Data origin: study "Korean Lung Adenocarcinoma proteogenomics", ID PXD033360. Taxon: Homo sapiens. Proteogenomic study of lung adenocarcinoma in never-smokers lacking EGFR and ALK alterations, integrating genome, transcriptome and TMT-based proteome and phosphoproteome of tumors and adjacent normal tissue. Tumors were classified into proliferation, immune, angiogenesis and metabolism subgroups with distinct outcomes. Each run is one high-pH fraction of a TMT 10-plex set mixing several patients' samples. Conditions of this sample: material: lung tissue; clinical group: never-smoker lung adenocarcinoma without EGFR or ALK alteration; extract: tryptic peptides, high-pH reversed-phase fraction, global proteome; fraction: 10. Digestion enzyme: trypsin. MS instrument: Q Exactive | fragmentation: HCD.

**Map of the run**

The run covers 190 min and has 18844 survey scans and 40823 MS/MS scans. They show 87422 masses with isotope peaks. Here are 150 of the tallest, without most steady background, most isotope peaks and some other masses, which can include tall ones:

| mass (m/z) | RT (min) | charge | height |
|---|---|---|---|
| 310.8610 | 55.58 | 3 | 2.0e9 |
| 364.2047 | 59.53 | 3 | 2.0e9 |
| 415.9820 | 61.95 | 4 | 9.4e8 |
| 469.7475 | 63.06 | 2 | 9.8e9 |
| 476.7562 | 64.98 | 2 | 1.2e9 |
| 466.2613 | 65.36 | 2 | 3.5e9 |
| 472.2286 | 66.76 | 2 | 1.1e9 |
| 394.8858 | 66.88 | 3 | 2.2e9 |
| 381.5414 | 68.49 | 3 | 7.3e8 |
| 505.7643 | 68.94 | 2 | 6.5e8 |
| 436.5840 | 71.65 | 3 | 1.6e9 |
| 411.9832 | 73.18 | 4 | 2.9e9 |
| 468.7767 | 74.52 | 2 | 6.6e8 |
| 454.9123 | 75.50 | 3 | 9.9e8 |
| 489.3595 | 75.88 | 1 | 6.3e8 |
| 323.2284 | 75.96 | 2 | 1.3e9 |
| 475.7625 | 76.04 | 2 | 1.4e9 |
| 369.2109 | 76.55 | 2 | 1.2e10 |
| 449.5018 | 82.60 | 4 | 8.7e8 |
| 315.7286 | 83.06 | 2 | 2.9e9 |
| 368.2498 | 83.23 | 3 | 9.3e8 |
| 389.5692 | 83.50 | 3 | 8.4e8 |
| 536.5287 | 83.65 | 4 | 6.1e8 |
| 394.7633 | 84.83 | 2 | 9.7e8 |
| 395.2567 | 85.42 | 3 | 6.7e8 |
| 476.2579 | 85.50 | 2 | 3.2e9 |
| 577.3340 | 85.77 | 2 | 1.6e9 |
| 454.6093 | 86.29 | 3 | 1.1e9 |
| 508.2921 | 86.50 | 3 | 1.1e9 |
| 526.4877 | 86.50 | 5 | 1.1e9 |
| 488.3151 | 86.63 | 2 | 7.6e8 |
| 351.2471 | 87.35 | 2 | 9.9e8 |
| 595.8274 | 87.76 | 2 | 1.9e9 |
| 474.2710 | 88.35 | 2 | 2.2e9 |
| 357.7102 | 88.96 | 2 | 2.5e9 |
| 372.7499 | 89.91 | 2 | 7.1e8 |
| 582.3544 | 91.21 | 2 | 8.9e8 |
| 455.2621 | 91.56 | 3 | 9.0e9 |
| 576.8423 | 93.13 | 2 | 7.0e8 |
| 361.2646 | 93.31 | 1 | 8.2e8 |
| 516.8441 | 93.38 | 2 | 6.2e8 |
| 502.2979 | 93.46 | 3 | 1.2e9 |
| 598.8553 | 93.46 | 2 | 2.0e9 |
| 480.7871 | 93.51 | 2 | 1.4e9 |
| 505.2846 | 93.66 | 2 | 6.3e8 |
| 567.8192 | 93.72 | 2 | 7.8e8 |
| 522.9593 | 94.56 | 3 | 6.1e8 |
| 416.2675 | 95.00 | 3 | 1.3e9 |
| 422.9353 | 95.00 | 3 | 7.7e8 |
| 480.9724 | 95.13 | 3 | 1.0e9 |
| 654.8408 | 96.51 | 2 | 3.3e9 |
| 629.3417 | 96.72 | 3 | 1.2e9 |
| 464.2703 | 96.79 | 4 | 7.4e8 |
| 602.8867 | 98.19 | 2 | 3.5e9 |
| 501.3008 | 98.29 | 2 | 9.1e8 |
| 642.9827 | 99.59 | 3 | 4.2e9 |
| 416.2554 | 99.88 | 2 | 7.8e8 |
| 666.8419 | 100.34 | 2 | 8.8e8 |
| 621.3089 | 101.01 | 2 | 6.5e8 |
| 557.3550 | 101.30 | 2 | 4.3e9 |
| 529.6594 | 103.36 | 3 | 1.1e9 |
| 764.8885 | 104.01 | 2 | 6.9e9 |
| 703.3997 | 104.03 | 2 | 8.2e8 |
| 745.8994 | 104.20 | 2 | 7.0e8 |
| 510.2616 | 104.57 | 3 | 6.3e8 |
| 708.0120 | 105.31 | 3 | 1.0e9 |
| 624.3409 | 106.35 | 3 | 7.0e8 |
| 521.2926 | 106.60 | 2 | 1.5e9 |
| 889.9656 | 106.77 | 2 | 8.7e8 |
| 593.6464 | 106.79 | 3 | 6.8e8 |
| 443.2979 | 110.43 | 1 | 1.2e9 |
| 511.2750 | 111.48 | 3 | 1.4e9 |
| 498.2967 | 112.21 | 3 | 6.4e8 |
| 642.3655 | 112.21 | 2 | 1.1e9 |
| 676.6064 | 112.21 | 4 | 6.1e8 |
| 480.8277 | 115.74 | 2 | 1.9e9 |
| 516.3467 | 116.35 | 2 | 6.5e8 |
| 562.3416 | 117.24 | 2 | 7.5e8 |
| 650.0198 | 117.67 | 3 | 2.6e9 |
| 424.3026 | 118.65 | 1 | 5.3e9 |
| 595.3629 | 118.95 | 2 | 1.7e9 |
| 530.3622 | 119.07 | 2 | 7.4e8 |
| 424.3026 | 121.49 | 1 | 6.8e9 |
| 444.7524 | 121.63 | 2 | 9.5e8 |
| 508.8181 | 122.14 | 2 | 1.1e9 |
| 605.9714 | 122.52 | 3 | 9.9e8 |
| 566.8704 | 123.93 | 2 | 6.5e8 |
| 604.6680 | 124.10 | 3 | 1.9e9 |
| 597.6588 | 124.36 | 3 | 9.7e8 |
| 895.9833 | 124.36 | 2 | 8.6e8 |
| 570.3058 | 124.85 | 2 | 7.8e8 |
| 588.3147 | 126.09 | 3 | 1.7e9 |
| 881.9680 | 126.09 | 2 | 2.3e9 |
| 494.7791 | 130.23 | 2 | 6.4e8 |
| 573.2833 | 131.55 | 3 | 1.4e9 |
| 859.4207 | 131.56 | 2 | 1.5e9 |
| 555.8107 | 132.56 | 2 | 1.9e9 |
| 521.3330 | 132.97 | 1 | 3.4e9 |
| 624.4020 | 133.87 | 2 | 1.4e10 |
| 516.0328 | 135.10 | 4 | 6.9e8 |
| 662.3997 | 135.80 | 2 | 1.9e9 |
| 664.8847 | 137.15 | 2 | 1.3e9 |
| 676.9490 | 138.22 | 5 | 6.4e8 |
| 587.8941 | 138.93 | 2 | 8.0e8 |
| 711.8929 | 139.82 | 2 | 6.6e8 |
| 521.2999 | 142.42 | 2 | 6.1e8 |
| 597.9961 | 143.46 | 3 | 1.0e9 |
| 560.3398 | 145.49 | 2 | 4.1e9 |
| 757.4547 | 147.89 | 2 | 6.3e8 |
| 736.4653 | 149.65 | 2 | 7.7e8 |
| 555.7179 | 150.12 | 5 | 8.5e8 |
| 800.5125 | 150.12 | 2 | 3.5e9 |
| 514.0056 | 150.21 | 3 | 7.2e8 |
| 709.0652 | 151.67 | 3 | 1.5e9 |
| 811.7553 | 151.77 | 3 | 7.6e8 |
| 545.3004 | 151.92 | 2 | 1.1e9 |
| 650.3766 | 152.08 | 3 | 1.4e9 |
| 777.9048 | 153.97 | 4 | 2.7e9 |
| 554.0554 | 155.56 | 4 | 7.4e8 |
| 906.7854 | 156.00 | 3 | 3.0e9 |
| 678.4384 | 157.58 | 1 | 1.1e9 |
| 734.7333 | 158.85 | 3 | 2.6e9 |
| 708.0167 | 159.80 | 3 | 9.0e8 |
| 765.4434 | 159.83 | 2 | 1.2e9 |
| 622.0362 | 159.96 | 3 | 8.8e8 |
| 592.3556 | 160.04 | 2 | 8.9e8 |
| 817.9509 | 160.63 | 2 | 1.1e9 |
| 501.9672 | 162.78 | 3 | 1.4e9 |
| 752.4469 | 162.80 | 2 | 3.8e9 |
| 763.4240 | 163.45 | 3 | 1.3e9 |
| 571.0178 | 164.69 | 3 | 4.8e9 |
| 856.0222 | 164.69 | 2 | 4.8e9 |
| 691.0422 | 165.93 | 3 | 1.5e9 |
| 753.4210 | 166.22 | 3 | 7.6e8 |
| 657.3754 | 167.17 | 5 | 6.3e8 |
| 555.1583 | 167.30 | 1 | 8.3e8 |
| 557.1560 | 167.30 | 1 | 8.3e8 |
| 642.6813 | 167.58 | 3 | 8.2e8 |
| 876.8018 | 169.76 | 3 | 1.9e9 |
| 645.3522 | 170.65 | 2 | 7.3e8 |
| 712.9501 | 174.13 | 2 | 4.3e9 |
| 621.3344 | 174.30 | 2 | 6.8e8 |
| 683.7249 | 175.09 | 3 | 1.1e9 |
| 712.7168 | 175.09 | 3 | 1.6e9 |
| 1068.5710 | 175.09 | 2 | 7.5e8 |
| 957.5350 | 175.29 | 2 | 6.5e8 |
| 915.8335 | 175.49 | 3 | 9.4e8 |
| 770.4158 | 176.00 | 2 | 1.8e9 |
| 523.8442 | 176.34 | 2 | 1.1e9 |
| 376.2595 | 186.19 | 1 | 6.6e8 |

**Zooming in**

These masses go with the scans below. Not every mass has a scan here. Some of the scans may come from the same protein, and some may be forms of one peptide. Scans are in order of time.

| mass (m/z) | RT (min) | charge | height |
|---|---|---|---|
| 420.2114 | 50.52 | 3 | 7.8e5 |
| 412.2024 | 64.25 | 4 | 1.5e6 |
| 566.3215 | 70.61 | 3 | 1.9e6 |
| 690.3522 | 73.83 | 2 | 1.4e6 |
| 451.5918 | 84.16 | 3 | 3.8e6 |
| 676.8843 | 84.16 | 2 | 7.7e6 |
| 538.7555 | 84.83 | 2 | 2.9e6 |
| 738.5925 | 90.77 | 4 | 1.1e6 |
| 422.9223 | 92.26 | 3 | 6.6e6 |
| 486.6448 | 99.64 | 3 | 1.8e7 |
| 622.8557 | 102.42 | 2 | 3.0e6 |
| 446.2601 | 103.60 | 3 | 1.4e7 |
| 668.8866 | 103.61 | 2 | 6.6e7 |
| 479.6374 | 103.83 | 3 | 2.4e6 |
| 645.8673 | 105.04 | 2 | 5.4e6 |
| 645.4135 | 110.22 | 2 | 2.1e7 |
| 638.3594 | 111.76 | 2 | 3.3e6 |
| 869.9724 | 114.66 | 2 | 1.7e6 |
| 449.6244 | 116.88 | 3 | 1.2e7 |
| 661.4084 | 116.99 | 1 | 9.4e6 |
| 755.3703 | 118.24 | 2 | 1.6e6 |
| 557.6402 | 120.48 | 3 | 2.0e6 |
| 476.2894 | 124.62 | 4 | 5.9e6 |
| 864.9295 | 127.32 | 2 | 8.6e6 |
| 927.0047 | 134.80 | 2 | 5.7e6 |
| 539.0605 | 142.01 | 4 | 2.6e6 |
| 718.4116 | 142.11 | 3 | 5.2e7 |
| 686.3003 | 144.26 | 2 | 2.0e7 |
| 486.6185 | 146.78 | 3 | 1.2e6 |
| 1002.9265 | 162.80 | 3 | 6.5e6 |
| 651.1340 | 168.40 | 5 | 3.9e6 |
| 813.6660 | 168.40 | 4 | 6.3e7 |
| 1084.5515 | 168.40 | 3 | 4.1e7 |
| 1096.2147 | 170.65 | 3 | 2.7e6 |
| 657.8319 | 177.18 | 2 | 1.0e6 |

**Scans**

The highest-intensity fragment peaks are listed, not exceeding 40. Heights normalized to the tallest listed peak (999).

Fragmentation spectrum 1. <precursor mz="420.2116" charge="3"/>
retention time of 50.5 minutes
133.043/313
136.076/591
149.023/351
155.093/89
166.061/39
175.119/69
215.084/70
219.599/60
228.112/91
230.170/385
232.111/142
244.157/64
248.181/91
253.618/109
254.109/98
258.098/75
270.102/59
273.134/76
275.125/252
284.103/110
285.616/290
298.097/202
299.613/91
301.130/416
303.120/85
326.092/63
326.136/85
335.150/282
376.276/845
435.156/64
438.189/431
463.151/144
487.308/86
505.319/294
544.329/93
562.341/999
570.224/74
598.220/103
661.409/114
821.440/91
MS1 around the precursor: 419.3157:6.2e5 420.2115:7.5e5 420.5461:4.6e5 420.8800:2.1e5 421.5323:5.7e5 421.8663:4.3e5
Fragment ions:
376.276 → y1
505.319 → y2
562.341 → y3
661.409 → y4
821.440 → y5
301.130 → b2
438.189 → b3
219.599 → b3^2
598.220 → b4
299.613 → b4^2
487.308 → y2-H2O
244.157 → y2-H2O^2
544.329 → y3-H2O
273.134 → a2
570.224 → a4
270.102 → int. HC(cam)-CO
275.125 → int. HH
298.097 → int. HC(cam)
435.156 → int. HHC(cam)
133.043 → imm(C(cam))
136.076 → imm(Y)
230.170 → whole tag
Matches: {"YHHC(cam)VGEK(tmt)": "near certain"}

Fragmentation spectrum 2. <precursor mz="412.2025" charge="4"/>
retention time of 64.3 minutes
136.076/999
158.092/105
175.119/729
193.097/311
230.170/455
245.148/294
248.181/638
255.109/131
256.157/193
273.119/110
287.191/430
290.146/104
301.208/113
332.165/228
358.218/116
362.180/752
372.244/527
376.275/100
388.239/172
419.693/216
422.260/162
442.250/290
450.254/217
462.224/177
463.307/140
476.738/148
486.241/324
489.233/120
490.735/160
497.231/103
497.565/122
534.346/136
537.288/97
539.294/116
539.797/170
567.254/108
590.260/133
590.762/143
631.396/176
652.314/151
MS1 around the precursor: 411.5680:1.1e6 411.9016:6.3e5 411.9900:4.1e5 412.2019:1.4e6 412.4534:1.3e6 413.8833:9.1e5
Fragment ions:
175.119 → y1
290.146 → y2
362.180 → y6^2
419.693 → y7^2
332.165 → y8^3
287.191 → b1
450.254 → b2
537.288 → b3
652.314 → b4
462.224 → b6^2
490.735 → b7^2
158.092 → y1-NH3
273.119 → y2-NH3
486.241 → y4-NH3
489.233 → y8-NH3^2
590.260 → y10-NH3^2
422.260 → a2
136.076 → imm(Y)
230.170 → whole tag
590.762 → y10-NH3^2 M+1
Matches: {"(tmt)-GYSDRDGYGRDR": "near certain"}

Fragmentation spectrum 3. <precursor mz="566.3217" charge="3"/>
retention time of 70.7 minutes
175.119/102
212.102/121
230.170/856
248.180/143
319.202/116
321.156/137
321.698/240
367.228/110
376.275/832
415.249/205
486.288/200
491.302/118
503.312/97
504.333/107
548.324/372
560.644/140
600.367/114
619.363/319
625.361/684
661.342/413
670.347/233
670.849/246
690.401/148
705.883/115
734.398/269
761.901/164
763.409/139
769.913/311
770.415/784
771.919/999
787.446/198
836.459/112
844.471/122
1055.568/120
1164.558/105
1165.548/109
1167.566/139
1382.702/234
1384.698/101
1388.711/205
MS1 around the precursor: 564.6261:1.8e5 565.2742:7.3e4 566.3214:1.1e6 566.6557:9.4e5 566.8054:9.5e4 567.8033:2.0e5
Fragment ions:
376.275 → y1
491.302 → y2
548.324 → y3
619.363 → y4
690.401 → y5
787.446 → y6
844.471 → y7
1055.568 → y9
705.883 → y13^2
415.249 → b3
486.288 → b4
321.698 → b5^2
661.342 → b13^2
770.415 → y6-NH3
625.361 → b5-NH3
836.459 → b7-NH3
560.644 → prec-NH3^3
212.102 → int. PN
230.170 → whole tag
Matches: {"(tmt)-GGAARPNGPAAGN(deam)K(tmt)": "near certain"}

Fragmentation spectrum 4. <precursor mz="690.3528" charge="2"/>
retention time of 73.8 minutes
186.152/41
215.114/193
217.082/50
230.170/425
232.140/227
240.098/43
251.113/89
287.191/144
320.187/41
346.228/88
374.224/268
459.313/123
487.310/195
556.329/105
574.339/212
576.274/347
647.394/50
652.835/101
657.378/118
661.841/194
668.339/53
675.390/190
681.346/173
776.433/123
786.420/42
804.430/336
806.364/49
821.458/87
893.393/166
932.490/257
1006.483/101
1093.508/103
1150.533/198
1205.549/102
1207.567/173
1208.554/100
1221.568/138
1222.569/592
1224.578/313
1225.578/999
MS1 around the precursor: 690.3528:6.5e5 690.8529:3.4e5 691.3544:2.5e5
Fragment ions:
232.140 → y2
576.274 → y5
806.364 → y7
893.393 → y8
1006.483 → y9
1093.508 → y10
287.191 → b1
374.224 → b2
487.310 → b3
574.339 → b4
675.390 → b5
804.430 → b6
932.490 → b7
652.835 → b10^2
215.114 → y2-NH3
556.329 → b4-H2O
657.378 → b5-H2O
786.420 → b6-H2O
346.228 → a2
459.313 → a3
647.394 → a5
776.433 → a6
681.346 → prec-H2O^2
217.082 → int. SE
230.170 → whole tag
Matches: {"(tmt)-GSLSTEQSERG": "near certain"}

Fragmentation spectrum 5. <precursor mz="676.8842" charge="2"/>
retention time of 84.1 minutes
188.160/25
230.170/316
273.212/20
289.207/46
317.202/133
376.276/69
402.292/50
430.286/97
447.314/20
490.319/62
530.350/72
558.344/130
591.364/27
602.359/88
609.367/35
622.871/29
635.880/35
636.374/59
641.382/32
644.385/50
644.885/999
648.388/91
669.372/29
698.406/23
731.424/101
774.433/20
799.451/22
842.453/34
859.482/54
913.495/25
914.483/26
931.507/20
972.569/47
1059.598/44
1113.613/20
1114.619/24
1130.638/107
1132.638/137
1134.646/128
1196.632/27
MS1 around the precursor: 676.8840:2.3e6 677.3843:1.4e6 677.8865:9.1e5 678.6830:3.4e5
Fragment ions:
376.276 → y1
490.319 → y2
591.364 → y3
648.388 → y4
317.202 → b1
430.286 → b2
558.344 → b3
731.424 → y5-CH4SO
859.482 → y6-CH4SO
972.569 → y7-CH4SO
641.382 → b4-CH4SO
698.406 → b5-CH4SO
799.451 → b6-CH4SO
913.495 → b7-CH4SO
289.207 → a1
402.292 → a2
530.350 → a3
644.885 → prec-CH4SO^2
230.170 → whole tag
Matches: {"(tmt)-SLQM(ox)GTNK(tmt)": "near certain"}

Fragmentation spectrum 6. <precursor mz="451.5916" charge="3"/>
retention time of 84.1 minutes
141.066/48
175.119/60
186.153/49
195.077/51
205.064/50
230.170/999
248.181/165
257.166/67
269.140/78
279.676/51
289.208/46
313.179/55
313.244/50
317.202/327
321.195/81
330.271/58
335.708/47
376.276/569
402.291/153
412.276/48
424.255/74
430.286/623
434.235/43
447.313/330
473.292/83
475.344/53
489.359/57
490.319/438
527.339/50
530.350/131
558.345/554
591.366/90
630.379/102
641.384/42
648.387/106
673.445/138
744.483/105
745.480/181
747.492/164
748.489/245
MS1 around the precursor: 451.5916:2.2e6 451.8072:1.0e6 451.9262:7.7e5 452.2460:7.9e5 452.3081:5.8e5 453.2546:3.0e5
The same neutral mass as scan 5, at another charge and at about the same time. Shared peaks include that scan's b1, b2, b3, y1, y2, y3 and y4.
Fragment ions:
376.276 → y1
490.319 → y2
591.366 → y3
648.387 → y4
317.202 → b1
430.286 → b2
558.345 → b3
473.292 → y2-NH3
630.379 → y4-H2O
412.276 → b2-H2O
641.384 → b4-CH4SO
289.208 → a1
402.291 → a2
530.350 → a3
205.064 → int. M(ox)G
230.170 → whole tag
Matches: {"(tmt)-SLQM(ox)GTNK(tmt)": "near certain"}

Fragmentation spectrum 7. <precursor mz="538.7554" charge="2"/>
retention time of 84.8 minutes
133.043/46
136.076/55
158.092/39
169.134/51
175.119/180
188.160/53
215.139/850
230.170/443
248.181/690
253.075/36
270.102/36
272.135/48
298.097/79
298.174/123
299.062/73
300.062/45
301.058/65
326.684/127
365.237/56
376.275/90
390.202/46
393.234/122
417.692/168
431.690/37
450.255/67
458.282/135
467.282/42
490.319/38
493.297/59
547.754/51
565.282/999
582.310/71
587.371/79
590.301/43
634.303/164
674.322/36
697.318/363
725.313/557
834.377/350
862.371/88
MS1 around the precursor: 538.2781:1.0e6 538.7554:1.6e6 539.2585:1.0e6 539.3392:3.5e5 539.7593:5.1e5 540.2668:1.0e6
Fragment ions:
215.139 → y2
393.234 → b1
450.255 → b2
565.282 → b3
725.313 → b4
862.371 → b5
431.690 → b5^2
365.237 → a1
697.318 → a4
834.377 → a5
270.102 → int. C(cam)H-CO
298.097 → int. C(cam)H
133.043 → imm(C(cam))
136.076 → imm(Y)
230.170 → whole tag
Matches: {"(tmt)-YGDC(cam)HPV": "very likely"}

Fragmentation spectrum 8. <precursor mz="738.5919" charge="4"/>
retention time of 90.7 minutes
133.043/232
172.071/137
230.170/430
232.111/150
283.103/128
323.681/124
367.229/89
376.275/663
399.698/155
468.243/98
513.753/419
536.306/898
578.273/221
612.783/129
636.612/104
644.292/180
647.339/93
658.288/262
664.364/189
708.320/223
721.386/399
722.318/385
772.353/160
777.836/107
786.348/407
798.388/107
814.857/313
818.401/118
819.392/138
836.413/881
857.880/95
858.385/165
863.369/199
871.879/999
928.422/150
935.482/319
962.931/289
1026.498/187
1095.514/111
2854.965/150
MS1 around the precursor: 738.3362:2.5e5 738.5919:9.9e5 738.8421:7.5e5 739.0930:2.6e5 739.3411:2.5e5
Fragment ions:
376.275 → y1
536.306 → y2
664.364 → y3
721.386 → y4
836.413 → y5
935.482 → y6
468.243 → y6^2
1095.514 → y7
962.931 → y14^2
367.229 → b1
798.388 → b4
399.698 → b4^2
1026.498 → b6
513.753 → b6^2
578.273 → b7^2
658.288 → b8^2
722.318 → b9^2
786.348 → b10^2
814.857 → b11^2
871.879 → b12^2
928.422 → b13^2
647.339 → y3-NH3
819.392 → y5-NH3
777.836 → b10-NH3^2
863.369 → b12-NH3^2
172.071 → int. GN
133.043 → imm(C(cam))
230.170 → whole tag
Matches: {"(tmt)-HC(cam)RDIDEC(cam)QQGNLC(cam)VN(deam)GQC(cam)K(tmt) with an M+1 precursor": "very likely"}

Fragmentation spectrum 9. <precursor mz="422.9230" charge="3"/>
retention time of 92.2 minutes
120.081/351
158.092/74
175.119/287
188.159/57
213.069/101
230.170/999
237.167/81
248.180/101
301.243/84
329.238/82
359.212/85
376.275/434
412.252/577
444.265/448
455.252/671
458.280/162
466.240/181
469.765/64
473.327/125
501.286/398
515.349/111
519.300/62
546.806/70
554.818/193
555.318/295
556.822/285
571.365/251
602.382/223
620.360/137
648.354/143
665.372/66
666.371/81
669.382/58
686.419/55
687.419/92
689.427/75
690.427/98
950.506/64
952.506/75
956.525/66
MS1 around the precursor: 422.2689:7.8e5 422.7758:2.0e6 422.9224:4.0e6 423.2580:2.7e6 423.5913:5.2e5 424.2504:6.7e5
Fragment ions:
376.275 → y1
412.252 → y5^2
469.765 → y6^2
329.238 → b1
444.265 → b2
501.286 → b3
648.354 → b4
515.349 → y2-NH3
602.382 → y3-NH3
301.243 → a1
620.360 → a4
120.081 → imm(F)
230.170 → whole tag
Matches: {"(tmt)-VDGFSRK(tmt)": "near certain"}

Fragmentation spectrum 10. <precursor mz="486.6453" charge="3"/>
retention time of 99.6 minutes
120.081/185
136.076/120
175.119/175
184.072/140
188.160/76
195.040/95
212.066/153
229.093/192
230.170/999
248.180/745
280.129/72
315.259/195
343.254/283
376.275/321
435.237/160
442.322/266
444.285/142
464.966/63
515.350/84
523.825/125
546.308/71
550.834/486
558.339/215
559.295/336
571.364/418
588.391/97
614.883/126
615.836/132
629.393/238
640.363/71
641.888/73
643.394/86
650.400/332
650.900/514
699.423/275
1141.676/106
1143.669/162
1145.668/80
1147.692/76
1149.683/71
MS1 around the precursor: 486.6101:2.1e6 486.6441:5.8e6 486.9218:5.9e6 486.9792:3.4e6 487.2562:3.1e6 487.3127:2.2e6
Fragment ions:
376.275 → y1
444.285 → y5^2
558.339 → y7^2
343.254 → b1
442.322 → b2
571.364 → b3
699.423 → b4
515.350 → y2-NH3
629.393 → y3-NH3
315.259 → a1
230.170 → whole tag
Matches: {"(tmt)-IVEQINRK(tmt)": "near certain"}

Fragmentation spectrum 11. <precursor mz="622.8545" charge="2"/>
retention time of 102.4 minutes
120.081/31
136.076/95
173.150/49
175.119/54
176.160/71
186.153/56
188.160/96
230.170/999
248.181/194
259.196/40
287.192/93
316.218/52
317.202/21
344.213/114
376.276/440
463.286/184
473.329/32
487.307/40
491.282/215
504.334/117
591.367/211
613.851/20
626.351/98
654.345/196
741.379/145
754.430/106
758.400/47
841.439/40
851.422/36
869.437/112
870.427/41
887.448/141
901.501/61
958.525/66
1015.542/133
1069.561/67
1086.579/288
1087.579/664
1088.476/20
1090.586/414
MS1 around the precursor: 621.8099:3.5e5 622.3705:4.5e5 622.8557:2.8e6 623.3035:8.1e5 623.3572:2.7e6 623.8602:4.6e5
Fragment ions:
376.276 → y1
504.334 → y2
591.367 → y3
754.430 → y4
901.501 → y5
958.525 → y6
287.192 → b1
344.213 → b2
491.282 → b3
654.345 → b4
741.379 → b5
869.437 → b6
487.307 → y2-NH3
851.422 → b6-H2O
259.196 → a1
316.218 → a2
463.286 → a3
626.351 → a4
841.439 → a6
613.851 → prec-H2O^2
120.081 → imm(F)
136.076 → imm(Y)
230.170 → whole tag
Matches: {"(tmt)-GGFYSQK(tmt)": "near certain"}

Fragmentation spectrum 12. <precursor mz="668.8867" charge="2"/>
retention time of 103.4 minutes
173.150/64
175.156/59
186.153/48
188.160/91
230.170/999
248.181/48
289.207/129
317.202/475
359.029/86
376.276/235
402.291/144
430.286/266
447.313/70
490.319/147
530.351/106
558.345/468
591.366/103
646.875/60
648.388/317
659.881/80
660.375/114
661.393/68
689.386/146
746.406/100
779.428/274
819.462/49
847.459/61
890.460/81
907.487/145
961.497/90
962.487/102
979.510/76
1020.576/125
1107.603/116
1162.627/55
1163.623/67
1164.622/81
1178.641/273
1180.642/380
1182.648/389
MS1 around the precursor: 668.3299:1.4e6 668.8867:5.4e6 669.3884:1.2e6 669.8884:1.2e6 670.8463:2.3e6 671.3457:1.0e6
Relative to scan 6, this peptide measures about 15.99 Da lighter. Shared peaks include scan 6's b1, b2, b3, y1, y2, y3 and y4.
Fragment ions:
376.276 → y1
490.319 → y2
591.366 → y3
648.388 → y4
779.428 → y5
907.487 → y6
1020.576 → y7
317.202 → b1
430.286 → b2
558.345 → b3
689.386 → b4
746.406 → b5
847.459 → b6
961.497 → b7
890.460 → y6-NH3
289.207 → a1
402.291 → a2
530.351 → a3
661.393 → a4
819.462 → a6
659.881 → prec-H2O^2
660.375 → prec-NH3^2
230.170 → whole tag
Matches: {"(tmt)-SLQMGTNK(tmt)": "near certain"}

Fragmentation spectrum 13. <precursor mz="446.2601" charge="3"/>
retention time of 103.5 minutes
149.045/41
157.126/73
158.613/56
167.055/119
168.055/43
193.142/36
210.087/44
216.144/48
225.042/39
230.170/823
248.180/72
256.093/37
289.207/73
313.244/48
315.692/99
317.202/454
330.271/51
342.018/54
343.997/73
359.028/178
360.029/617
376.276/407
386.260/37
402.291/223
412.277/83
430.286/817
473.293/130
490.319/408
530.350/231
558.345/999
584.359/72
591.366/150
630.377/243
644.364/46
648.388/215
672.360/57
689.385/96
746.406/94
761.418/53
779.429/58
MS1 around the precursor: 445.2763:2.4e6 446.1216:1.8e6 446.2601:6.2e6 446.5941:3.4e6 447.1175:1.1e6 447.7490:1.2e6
Same neutral mass as scan 12, in a different charge state and at about the same time. Shared peaks include that scan's b3, b4, b5, y1, y2, y3, y4 and y5.
Fragment ions:
376.276 → y1
490.319 → y2
591.366 → y3
648.388 → y4
779.429 → y5
317.202 → b1
430.286 → b2
558.345 → b3
689.385 → b4
746.406 → b5
473.293 → y2-NH3
630.377 → y4-H2O
315.692 → y4-H2O^2
761.418 → y5-H2O
412.277 → b2-H2O
672.360 → b4-NH3
289.207 → a1
402.291 → a2
530.350 → a3
230.170 → whole tag
Matches: {"(tmt)-SLQMGTNK(tmt)": "near certain"}

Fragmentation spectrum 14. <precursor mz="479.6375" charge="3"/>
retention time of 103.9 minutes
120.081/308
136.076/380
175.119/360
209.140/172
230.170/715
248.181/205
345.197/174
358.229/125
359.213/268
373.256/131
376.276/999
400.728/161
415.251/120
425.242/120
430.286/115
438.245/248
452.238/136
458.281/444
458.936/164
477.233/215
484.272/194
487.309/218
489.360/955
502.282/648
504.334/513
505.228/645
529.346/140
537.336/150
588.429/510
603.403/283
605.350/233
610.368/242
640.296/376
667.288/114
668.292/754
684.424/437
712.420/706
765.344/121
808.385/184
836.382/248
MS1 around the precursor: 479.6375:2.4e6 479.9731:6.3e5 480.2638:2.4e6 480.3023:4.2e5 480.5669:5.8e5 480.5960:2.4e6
Fragment ions:
376.276 → y1
489.360 → y2
588.429 → y3
358.229 → b1
415.251 → b2
502.282 → b3
712.420 → b5
425.242 → b6^2
484.272 → b3-H2O
684.424 → a5
230.170 → whole tag
Matches: {"(tmt)-QGSPIHVLK(tmt)": "near certain"}

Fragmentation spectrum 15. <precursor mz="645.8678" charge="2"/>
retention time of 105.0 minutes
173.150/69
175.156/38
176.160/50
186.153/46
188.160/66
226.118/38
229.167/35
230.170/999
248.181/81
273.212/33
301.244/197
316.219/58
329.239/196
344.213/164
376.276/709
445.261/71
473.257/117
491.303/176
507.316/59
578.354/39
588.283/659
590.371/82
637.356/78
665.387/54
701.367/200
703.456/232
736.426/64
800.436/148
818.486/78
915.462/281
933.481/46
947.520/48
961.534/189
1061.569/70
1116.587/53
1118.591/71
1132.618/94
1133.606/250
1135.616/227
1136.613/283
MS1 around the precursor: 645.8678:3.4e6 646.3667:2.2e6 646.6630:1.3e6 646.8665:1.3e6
Fragment ions:
376.276 → y1
491.303 → y2
590.371 → y3
703.456 → y4
818.486 → y5
947.520 → y6
344.213 → b1
473.257 → b2
588.283 → b3
701.367 → b4
800.436 → b5
915.462 → b6
316.219 → a1
445.261 → a2
637.356 → prec-NH3^2
230.170 → whole tag
Matches: {"(tmt)-NEDLVDK(tmt)": "near certain"}

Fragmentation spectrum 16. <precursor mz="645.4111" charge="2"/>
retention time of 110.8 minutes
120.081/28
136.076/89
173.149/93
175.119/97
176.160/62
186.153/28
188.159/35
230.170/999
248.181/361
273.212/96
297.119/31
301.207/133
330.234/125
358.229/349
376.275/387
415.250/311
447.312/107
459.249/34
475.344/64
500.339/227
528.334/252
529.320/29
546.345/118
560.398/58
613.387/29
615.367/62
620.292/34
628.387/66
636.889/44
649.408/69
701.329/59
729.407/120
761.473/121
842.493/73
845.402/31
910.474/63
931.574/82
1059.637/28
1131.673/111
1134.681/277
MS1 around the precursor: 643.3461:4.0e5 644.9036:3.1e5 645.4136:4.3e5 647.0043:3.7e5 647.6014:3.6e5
Fragment ions: no ion series assigned
Matches: no confident match

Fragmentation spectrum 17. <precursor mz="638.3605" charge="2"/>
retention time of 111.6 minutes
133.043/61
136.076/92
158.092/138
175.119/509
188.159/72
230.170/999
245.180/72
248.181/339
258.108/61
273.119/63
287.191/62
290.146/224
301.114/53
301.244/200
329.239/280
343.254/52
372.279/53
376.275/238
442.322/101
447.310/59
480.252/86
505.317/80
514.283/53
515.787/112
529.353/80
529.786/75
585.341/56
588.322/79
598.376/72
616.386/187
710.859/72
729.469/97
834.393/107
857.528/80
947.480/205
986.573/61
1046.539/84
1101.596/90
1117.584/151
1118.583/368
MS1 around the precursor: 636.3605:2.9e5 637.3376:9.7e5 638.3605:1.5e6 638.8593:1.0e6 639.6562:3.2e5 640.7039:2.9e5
Fragment ions:
175.119 → y1
290.146 → y2
834.393 → y7
947.480 → y8
329.239 → b1
442.322 → b2
529.353 → b3
616.386 → b4
729.469 → b5
857.528 → b6
986.573 → b7
1101.596 → b8
158.092 → y1-NH3
273.119 → y2-NH3
598.376 → b4-H2O
301.244 → a1
258.108 → int. QE
230.170 → whole tag
Matches: {"(tmt)-VISSLQEDR": "near certain"}

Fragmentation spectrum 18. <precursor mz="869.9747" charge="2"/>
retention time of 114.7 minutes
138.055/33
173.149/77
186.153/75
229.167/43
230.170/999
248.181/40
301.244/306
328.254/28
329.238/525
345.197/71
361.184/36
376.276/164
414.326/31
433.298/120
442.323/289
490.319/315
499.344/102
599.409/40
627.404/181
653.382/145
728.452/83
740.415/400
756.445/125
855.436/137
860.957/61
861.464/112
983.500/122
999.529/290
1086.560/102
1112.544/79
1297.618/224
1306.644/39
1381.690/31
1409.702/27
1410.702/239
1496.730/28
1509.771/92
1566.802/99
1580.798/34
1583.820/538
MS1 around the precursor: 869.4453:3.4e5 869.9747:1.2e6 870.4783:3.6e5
Fragment ions:
376.276 → y1
433.298 → y2
490.319 → y3
653.382 → y4
740.415 → y5
855.436 → y6
983.500 → y7
1112.544 → y8
1297.618 → y10
1410.702 → y11
329.238 → b1
442.323 → b2
499.344 → b3
627.404 → b4
756.445 → b5
999.529 → b7
1086.560 → b8
1306.644 → b10
301.244 → a1
414.326 → a2
599.409 → a4
728.452 → a5
860.957 → prec-H2O^2
861.464 → prec-NH3^2
230.170 → whole tag
Matches: {"(tmt)-VLGQEQDSYGGK(tmt)": "near certain"}

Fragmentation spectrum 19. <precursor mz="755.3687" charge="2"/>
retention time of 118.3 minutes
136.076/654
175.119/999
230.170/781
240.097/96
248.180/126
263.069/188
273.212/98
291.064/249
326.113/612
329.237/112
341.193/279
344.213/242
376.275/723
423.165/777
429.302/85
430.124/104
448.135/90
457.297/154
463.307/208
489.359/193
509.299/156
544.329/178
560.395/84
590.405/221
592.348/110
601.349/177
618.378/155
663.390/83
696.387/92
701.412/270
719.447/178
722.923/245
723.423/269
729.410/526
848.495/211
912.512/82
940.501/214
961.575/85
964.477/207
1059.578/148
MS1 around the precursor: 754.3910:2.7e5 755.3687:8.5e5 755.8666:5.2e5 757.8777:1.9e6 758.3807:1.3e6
Fragment ions:
175.119 → y1
326.113 → y2
423.165 → y3
344.213 → b1
457.297 → b2
544.329 → b3
601.349 → b4
729.410 → b5
940.501 → b7
429.302 → a2
701.412 → a5
912.512 → a7
230.170 → whole tag
Matches: {"(tmt)-NLSGQPNFPC(triox)R": "very likely"}

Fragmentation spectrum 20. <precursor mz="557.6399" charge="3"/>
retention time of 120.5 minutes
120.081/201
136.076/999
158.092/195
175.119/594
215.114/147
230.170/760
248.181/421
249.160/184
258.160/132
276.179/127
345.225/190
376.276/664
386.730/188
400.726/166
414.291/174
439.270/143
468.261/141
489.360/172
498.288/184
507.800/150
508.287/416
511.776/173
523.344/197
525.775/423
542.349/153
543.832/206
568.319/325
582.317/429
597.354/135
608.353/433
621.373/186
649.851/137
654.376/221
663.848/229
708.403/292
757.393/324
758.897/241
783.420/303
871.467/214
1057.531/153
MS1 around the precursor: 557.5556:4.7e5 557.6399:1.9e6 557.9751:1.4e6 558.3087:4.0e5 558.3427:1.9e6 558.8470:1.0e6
Fragment ions:
175.119 → y1
345.225 → y3
508.287 → y4
621.373 → y5
708.403 → y6
871.467 → y7
1057.531 → y9
258.160 → b2^2
400.726 → b5^2
525.775 → b7^2
582.317 → b8^2
663.848 → b9^2
158.092 → y1-NH3
215.114 → y2-NH3
498.288 → b2-NH3
597.354 → b3-NH3
654.376 → b4-NH3
783.420 → b5-NH3
136.076 → imm(Y)
230.170 → whole tag
Matches: {"(tmt)-ERVGEYSLYIGR": "near certain"}

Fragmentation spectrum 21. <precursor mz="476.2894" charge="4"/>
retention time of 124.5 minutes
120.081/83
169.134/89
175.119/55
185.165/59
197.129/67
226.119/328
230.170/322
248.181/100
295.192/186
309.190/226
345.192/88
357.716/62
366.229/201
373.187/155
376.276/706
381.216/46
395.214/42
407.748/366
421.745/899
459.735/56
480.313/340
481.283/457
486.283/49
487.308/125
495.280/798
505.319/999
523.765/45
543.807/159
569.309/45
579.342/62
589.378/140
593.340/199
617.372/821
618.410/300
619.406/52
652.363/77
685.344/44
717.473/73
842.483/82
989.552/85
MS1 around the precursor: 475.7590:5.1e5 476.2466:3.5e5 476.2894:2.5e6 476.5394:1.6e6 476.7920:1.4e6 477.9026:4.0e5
Fragment ions:
376.276 → y1
505.319 → y2
717.473 → y4
480.313 → b2
617.372 → b3
309.190 → b3^2
357.716 → b4^2
842.483 → b5
421.745 → b5^2
989.552 → b6
495.280 → b6^2
543.807 → b7^2
593.340 → b8^2
487.308 → y2-H2O
589.378 → a3
169.134 → int. PV-CO
197.129 → int. PV
226.119 → int. PQ
373.187 → int. PQF
569.309 → int. PQFPV
120.081 → imm(F)
230.170 → whole tag
Matches: {"(tmt)-HLHPQFPVVIEK(tmt)": "near certain"}

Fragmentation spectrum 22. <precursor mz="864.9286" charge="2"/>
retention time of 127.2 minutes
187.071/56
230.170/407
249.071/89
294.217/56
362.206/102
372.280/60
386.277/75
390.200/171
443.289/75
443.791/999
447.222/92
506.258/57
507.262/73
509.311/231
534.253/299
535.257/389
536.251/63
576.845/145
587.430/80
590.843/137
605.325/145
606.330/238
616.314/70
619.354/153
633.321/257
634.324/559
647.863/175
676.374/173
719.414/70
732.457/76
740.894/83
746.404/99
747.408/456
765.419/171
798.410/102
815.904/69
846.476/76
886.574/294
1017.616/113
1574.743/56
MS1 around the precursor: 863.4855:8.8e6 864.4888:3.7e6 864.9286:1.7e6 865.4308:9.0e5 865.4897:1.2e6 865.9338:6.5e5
Fragment ions:
249.071 → y2
587.430 → b1
886.574 → b4
1017.616 → b5
590.843 → b6^2
619.354 → b7^2
647.863 → b8^2
676.374 → b9^2
740.894 → b10^2
798.410 → b11^2
230.170 → whole tag
Matches: {"(tmt)-K(tmt)LADMYGGGEDD": "near certain"}

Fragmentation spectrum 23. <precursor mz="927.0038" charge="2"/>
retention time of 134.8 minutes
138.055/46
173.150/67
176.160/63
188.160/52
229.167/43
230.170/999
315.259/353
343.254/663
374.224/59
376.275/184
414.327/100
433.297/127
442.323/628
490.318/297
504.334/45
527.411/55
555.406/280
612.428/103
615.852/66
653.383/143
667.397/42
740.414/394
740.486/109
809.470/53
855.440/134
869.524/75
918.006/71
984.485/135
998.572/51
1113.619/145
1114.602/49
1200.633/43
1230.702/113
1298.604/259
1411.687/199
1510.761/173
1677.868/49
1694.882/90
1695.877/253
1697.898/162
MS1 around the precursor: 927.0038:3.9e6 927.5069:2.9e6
Relative to scan 18, this peptide measures about 114.06 Da heavier. Recurring here: scan 18's y1, y2, y3, y4, y5 and y6. Shifted by that mass: scan 18's b8 to 1200.633 (b9 here), y10 to 1411.687 (y11 here).
Fragment ions:
376.275 → y1
433.297 → y2
490.318 → y3
653.383 → y4
740.414 → y5
855.440 → y6
984.485 → y7
1298.604 → y10
1411.687 → y11
1510.761 → y12
343.254 → b1
442.323 → b2
555.406 → b3
612.428 → b4
740.486 → b5
869.524 → b6
998.572 → b7
1200.633 → b9
315.259 → a1
414.327 → a2
527.411 → a3
918.006 → prec-H2O^2
230.170 → whole tag
Matches: {"(tmt)-IVLGQEQ(deam)DSYGGK(tmt)": "near certain"}

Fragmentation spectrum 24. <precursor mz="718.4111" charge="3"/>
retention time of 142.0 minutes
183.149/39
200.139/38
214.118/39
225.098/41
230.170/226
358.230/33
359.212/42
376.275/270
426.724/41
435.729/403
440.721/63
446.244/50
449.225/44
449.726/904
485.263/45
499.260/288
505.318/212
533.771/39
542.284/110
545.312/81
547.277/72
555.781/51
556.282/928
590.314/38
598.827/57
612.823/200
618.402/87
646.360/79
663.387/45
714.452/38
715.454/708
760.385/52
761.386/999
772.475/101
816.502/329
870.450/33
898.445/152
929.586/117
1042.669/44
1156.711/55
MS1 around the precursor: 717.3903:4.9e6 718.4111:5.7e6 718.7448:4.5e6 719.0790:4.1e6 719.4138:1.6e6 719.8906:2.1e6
Fragment ions:
376.275 → y1
505.318 → y2
618.402 → y3
715.454 → y4
358.230 → y4^2
816.502 → y5
929.586 → y6
1042.669 → y7
1156.711 → y8
359.212 → b1
446.244 → b2
545.312 → b3
646.360 → b4
761.386 → b5
898.445 → b6
449.726 → b6^2
499.260 → b7^2
556.282 → b8^2
612.823 → b9^2
440.721 → b6-H2O^2
547.277 → b8-H2O^2
870.450 → a6
214.118 → int. VN
230.170 → whole tag
Matches: {"(tmt)-ESVTDHVNLITPLEK(tmt)": "near certain"}

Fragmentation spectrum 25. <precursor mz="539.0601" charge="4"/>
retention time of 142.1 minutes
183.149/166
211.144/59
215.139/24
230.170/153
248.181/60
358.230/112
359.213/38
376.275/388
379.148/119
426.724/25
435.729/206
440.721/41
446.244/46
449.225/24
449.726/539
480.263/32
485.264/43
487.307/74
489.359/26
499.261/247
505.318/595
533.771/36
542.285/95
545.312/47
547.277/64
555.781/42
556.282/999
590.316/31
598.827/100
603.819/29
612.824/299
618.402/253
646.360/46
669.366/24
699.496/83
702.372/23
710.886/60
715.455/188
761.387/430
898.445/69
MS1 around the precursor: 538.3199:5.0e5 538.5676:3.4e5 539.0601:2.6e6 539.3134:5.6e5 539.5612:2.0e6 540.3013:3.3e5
The same neutral mass as scan 24, at another charge and at about the same time. The peaks in common include that scan's b7^2, b8^2, b9^2, y1, y2, y3, y4 and y4^2.
Fragment ions:
376.275 → y1
505.318 → y2
618.402 → y3
715.455 → y4
358.230 → y4^2
359.213 → b1
446.244 → b2
545.312 → b3
646.360 → b4
761.387 → b5
898.445 → b6
449.726 → b6^2
499.261 → b7^2
556.282 → b8^2
612.824 → b9^2
669.366 → b10^2
487.307 → y2-H2O
440.721 → b6-H2O^2
547.277 → b8-H2O^2
603.819 → b9-H2O^2
710.886 → b11-H2O^2
183.149 → int. PL-CO
211.144 → int. PL
215.139 → int. IT
230.170 → whole tag
Matches: {"(tmt)-ESVTDHVNLITPLEK(tmt)": "near certain"}

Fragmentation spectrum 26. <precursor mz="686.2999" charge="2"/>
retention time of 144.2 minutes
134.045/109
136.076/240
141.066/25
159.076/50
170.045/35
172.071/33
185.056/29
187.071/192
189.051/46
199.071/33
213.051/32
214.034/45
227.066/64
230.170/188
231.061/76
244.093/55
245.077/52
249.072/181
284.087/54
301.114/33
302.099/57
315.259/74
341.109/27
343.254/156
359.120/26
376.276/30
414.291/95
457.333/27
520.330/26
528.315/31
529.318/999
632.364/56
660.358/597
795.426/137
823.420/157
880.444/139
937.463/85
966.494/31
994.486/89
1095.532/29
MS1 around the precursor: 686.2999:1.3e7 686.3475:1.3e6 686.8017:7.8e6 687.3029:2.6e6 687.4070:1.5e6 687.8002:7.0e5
Against scan 22, the neutral mass is about 357.26 Da lighter. The peaks in common include scan 22's y2. Shifted by that mass: that scan's b4 to 529.318 (b3 here), b5 to 660.358 (b4 here).
Fragment ions:
134.045 → y1
249.072 → y2
343.254 → b1
414.291 → b2
529.318 → b3
660.358 → b4
823.420 → b5
880.444 → b6
937.463 → b7
994.486 → b8
231.061 → y2-H2O
315.259 → a1
632.364 → a4
795.426 → a5
966.494 → a8
159.076 → int. AD-CO
172.071 → int. GGG
187.071 → int. AD
227.066 → int. ED-H2O
244.093 → int. GGE
245.077 → int. ED
284.087 → int. GED-H2O
301.114 → int. GGGE
302.099 → int. GED
359.120 → int. GGED
136.076 → imm(Y)
230.170 → whole tag
Matches: {"(tmt)-LADMYGGGEDD": "near certain"}

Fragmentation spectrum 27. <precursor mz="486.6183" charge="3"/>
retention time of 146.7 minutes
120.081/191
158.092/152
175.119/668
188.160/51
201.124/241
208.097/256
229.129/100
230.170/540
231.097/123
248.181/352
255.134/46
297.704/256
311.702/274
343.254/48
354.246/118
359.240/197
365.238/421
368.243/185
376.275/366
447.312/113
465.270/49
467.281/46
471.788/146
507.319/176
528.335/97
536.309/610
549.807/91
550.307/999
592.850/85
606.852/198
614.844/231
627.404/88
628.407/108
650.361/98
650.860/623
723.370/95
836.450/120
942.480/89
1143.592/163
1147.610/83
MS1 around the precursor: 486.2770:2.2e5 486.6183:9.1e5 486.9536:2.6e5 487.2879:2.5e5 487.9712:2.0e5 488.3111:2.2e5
Fragment ions: no ion series assigned
Matches: no reliable match

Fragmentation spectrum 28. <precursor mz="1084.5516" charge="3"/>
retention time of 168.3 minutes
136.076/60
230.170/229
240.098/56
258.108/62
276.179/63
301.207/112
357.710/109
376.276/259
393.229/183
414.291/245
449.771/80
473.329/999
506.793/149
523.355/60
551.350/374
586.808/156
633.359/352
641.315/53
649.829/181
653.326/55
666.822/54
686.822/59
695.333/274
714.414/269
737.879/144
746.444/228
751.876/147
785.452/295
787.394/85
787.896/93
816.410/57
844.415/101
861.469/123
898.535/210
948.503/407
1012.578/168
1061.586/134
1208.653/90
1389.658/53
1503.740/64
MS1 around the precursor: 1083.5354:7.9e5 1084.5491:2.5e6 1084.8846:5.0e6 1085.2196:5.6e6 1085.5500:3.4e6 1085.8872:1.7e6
Fragment ions:
376.276 → y1
473.329 → y2
633.359 → y3
746.444 → y4
861.469 → y5
948.503 → y6
1061.586 → y7
1208.653 → y8
301.207 → b1
414.291 → b2
551.350 → b3
276.179 → b3^2
714.414 → b4
357.710 → b4^2
785.452 → b5
393.229 → b5^2
898.535 → b6
449.771 → b6^2
1012.578 → b7
506.793 → b7^2
586.808 → b8^2
666.822 → b9^2
1389.658 → b10
695.333 → b10^2
751.876 → b11^2
787.394 → b12^2
844.415 → b14^2
686.822 → b10-NH3^2
523.355 → a3
240.098 → int. EQ-H2O
258.108 → int. EQ
136.076 → imm(Y)
230.170 → whole tag
787.896 → b12^2 M+1
Matches: {"(tmt)-AIHYALNC(cam)C(cam)GLAGGVEQFISDIC(cam)PK(tmt)": "near certain"}

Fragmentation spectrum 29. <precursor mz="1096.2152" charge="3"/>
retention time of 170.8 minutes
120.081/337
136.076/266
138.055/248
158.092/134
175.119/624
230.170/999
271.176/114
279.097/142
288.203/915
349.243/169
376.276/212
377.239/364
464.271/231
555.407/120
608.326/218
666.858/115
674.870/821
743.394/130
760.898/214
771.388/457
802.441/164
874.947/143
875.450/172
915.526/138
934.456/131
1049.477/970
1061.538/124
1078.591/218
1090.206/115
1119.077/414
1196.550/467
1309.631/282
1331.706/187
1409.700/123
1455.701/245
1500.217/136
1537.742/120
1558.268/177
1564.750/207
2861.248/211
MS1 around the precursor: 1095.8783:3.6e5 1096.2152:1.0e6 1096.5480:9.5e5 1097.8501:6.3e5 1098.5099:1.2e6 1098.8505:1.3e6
Fragment ions:
175.119 → y1
288.203 → y2
802.441 → y7
915.526 → y8
1078.591 → y9
674.870 → y11^2
760.898 → y13^2
874.947 → y15^2
1119.077 → y19^2
377.239 → b1
464.271 → b2
608.326 → b4
771.388 → b5
934.456 → b6
1049.477 → b7
1196.550 → b8
1309.631 → b9
1537.742 → b11
158.092 → y1-NH3
271.176 → y2-NH3
1331.706 → y11-NH3
349.243 → a1
743.394 → a5
1090.206 → prec-NH3^3
279.097 → int. YD
120.081 → imm(F)
136.076 → imm(Y)
230.170 → whole tag
875.450 → y15^2 M+1
Matches: {"(tmt)-FSSGYYDFLVEVEGDNRYIANTVELR with an M+1 precursor": "near certain"}

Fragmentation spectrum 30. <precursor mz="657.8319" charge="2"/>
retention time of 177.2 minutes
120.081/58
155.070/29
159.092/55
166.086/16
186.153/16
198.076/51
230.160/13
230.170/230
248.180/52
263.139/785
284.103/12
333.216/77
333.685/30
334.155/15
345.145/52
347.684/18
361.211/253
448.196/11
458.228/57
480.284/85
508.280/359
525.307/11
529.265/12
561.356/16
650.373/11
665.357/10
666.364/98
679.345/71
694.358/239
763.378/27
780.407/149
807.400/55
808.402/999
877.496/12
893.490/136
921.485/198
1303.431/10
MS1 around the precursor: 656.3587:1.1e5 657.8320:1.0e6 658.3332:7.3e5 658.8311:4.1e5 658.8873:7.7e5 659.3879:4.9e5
Fragment ions:
166.086 → y1
263.139 → y2
361.211 → b1
508.280 → b2
694.358 → b3
808.402 → b4
921.485 → b5
333.216 → a1
480.284 → a2
666.364 → a3
780.407 → a4
893.490 → a5
334.155 → int. FW
448.196 → int. FWN
120.081 → imm(F)
159.092 → imm(W)
230.170 → whole tag
Matches: {"(tmt)-MFWNLMPF": "near certain"}

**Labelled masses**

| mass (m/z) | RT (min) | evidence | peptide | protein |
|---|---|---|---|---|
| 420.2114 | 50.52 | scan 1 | YHHC(cam)VGEK(tmt) | NT5C |
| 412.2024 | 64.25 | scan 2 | (tmt)-GYSDRDGYGRDR | RBMX |
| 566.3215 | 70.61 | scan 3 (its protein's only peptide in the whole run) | (tmt)-GGAARPNGPAAGN(deam)K(tmt) | RAB5C (rests on one peptide) |
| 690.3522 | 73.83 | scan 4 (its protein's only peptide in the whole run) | (tmt)-GSLSTEQSERG | TCF20 (rests on one peptide) |
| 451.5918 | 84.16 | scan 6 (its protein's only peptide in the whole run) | (tmt)-SLQM(ox)GTNK(tmt) | CNN1 (or a close relative) (rests on one peptide) |
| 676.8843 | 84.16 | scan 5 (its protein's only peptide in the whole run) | (tmt)-SLQM(ox)GTNK(tmt) | CNN1 (or a close relative) (rests on one peptide) |
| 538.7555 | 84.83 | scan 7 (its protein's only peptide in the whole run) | (tmt)-YGDC(cam)HPV | FAF1 (rests on one peptide) |
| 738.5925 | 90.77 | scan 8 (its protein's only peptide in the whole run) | (tmt)-HC(cam)RDIDEC(cam)QQGNLC(cam)VN(deam)GQC(cam)K(tmt) with an M+1 precursor | LTBP1 (rests on one peptide) |
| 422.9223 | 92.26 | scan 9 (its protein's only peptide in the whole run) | (tmt)-VDGFSRK(tmt) | PPP2R5E (rests on one peptide) |
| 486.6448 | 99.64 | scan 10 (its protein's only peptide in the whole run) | (tmt)-IVEQINRK(tmt) | FERMT3 (rests on one peptide) |
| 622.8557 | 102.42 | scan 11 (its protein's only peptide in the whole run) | (tmt)-GGFYSQK(tmt) | SMPDL3A (rests on one peptide) |
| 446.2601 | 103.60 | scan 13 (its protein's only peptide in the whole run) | (tmt)-SLQMGTNK(tmt) | CNN1 (or a close relative) (rests on one peptide) |
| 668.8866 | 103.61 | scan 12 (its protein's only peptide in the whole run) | (tmt)-SLQMGTNK(tmt) | CNN1 (or a close relative) (rests on one peptide) |
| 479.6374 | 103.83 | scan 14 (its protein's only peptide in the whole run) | (tmt)-QGSPIHVLK(tmt) | AAMP (rests on one peptide) |
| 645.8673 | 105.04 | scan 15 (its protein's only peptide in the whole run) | (tmt)-NEDLVDK(tmt) | OTULIN (rests on one peptide) |
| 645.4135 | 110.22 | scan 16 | unassigned | - |
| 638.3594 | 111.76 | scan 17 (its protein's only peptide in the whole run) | (tmt)-VISSLQEDR | FCGR1A (or a close relative) (rests on one peptide) |
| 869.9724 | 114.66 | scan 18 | (tmt)-VLGQEQDSYGGK(tmt) | APCS |
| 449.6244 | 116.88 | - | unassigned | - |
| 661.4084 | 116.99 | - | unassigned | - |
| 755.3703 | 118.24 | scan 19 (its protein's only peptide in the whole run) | (tmt)-NLSGQPNFPC(triox)R | TM9SF3 (rests on one peptide) |
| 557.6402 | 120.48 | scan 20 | (tmt)-ERVGEYSLYIGR | APCS |
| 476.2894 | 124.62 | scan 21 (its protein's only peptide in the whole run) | (tmt)-HLHPQFPVVIEK(tmt) | LTBP1 (rests on one peptide) |
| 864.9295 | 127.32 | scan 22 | (tmt)-K(tmt)LADMYGGGEDD | CDH1 (or a close relative) |
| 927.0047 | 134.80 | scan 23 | (tmt)-IVLGQEQ(deam)DSYGGK(tmt) | APCS |
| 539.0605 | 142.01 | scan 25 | (tmt)-ESVTDHVNLITPLEK(tmt) | APCS |
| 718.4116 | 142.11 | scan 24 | (tmt)-ESVTDHVNLITPLEK(tmt) | APCS |
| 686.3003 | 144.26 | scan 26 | (tmt)-LADMYGGGEDD | CDH1 (or a close relative) |
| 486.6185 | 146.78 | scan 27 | unassigned | - |
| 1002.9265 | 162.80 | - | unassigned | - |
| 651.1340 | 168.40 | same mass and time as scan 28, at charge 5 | (tmt)-AIHYALNC(cam)C(cam)GLAGGVEQFISDIC(cam)PK(tmt) | CD9 |
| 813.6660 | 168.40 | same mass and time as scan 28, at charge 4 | (tmt)-AIHYALNC(cam)C(cam)GLAGGVEQFISDIC(cam)PK(tmt) | CD9 |
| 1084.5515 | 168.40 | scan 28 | (tmt)-AIHYALNC(cam)C(cam)GLAGGVEQFISDIC(cam)PK(tmt) | CD9 |
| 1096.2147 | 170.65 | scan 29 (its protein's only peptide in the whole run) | (tmt)-FSSGYYDFLVEVEGDNRYIANTVELR with an M+1 precursor | RPN2 (rests on one peptide) |
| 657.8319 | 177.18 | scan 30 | (tmt)-MFWNLMPF | STAT5B |

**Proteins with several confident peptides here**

- Scans 8 and 21: 2 peptides of Latent-transforming growth factor beta-binding protein 1 (LTBP1, Q14766). These scans cover residues 833-844 and 1076-1095 of its 1721 residues.
- Scans 18, 20, 23, 24 and 25: 4 peptides of Serum amyloid P-component (APCS, P02743). These scans cover residues 33-47, 85-96 and 150-162 of its 223 residues.
- Scans 22 and 26: 2 peptides of Cadherin-1 (CDH1, P12830). These scans cover residues 871-882 of its 882 residues. Each could also come from a close relative.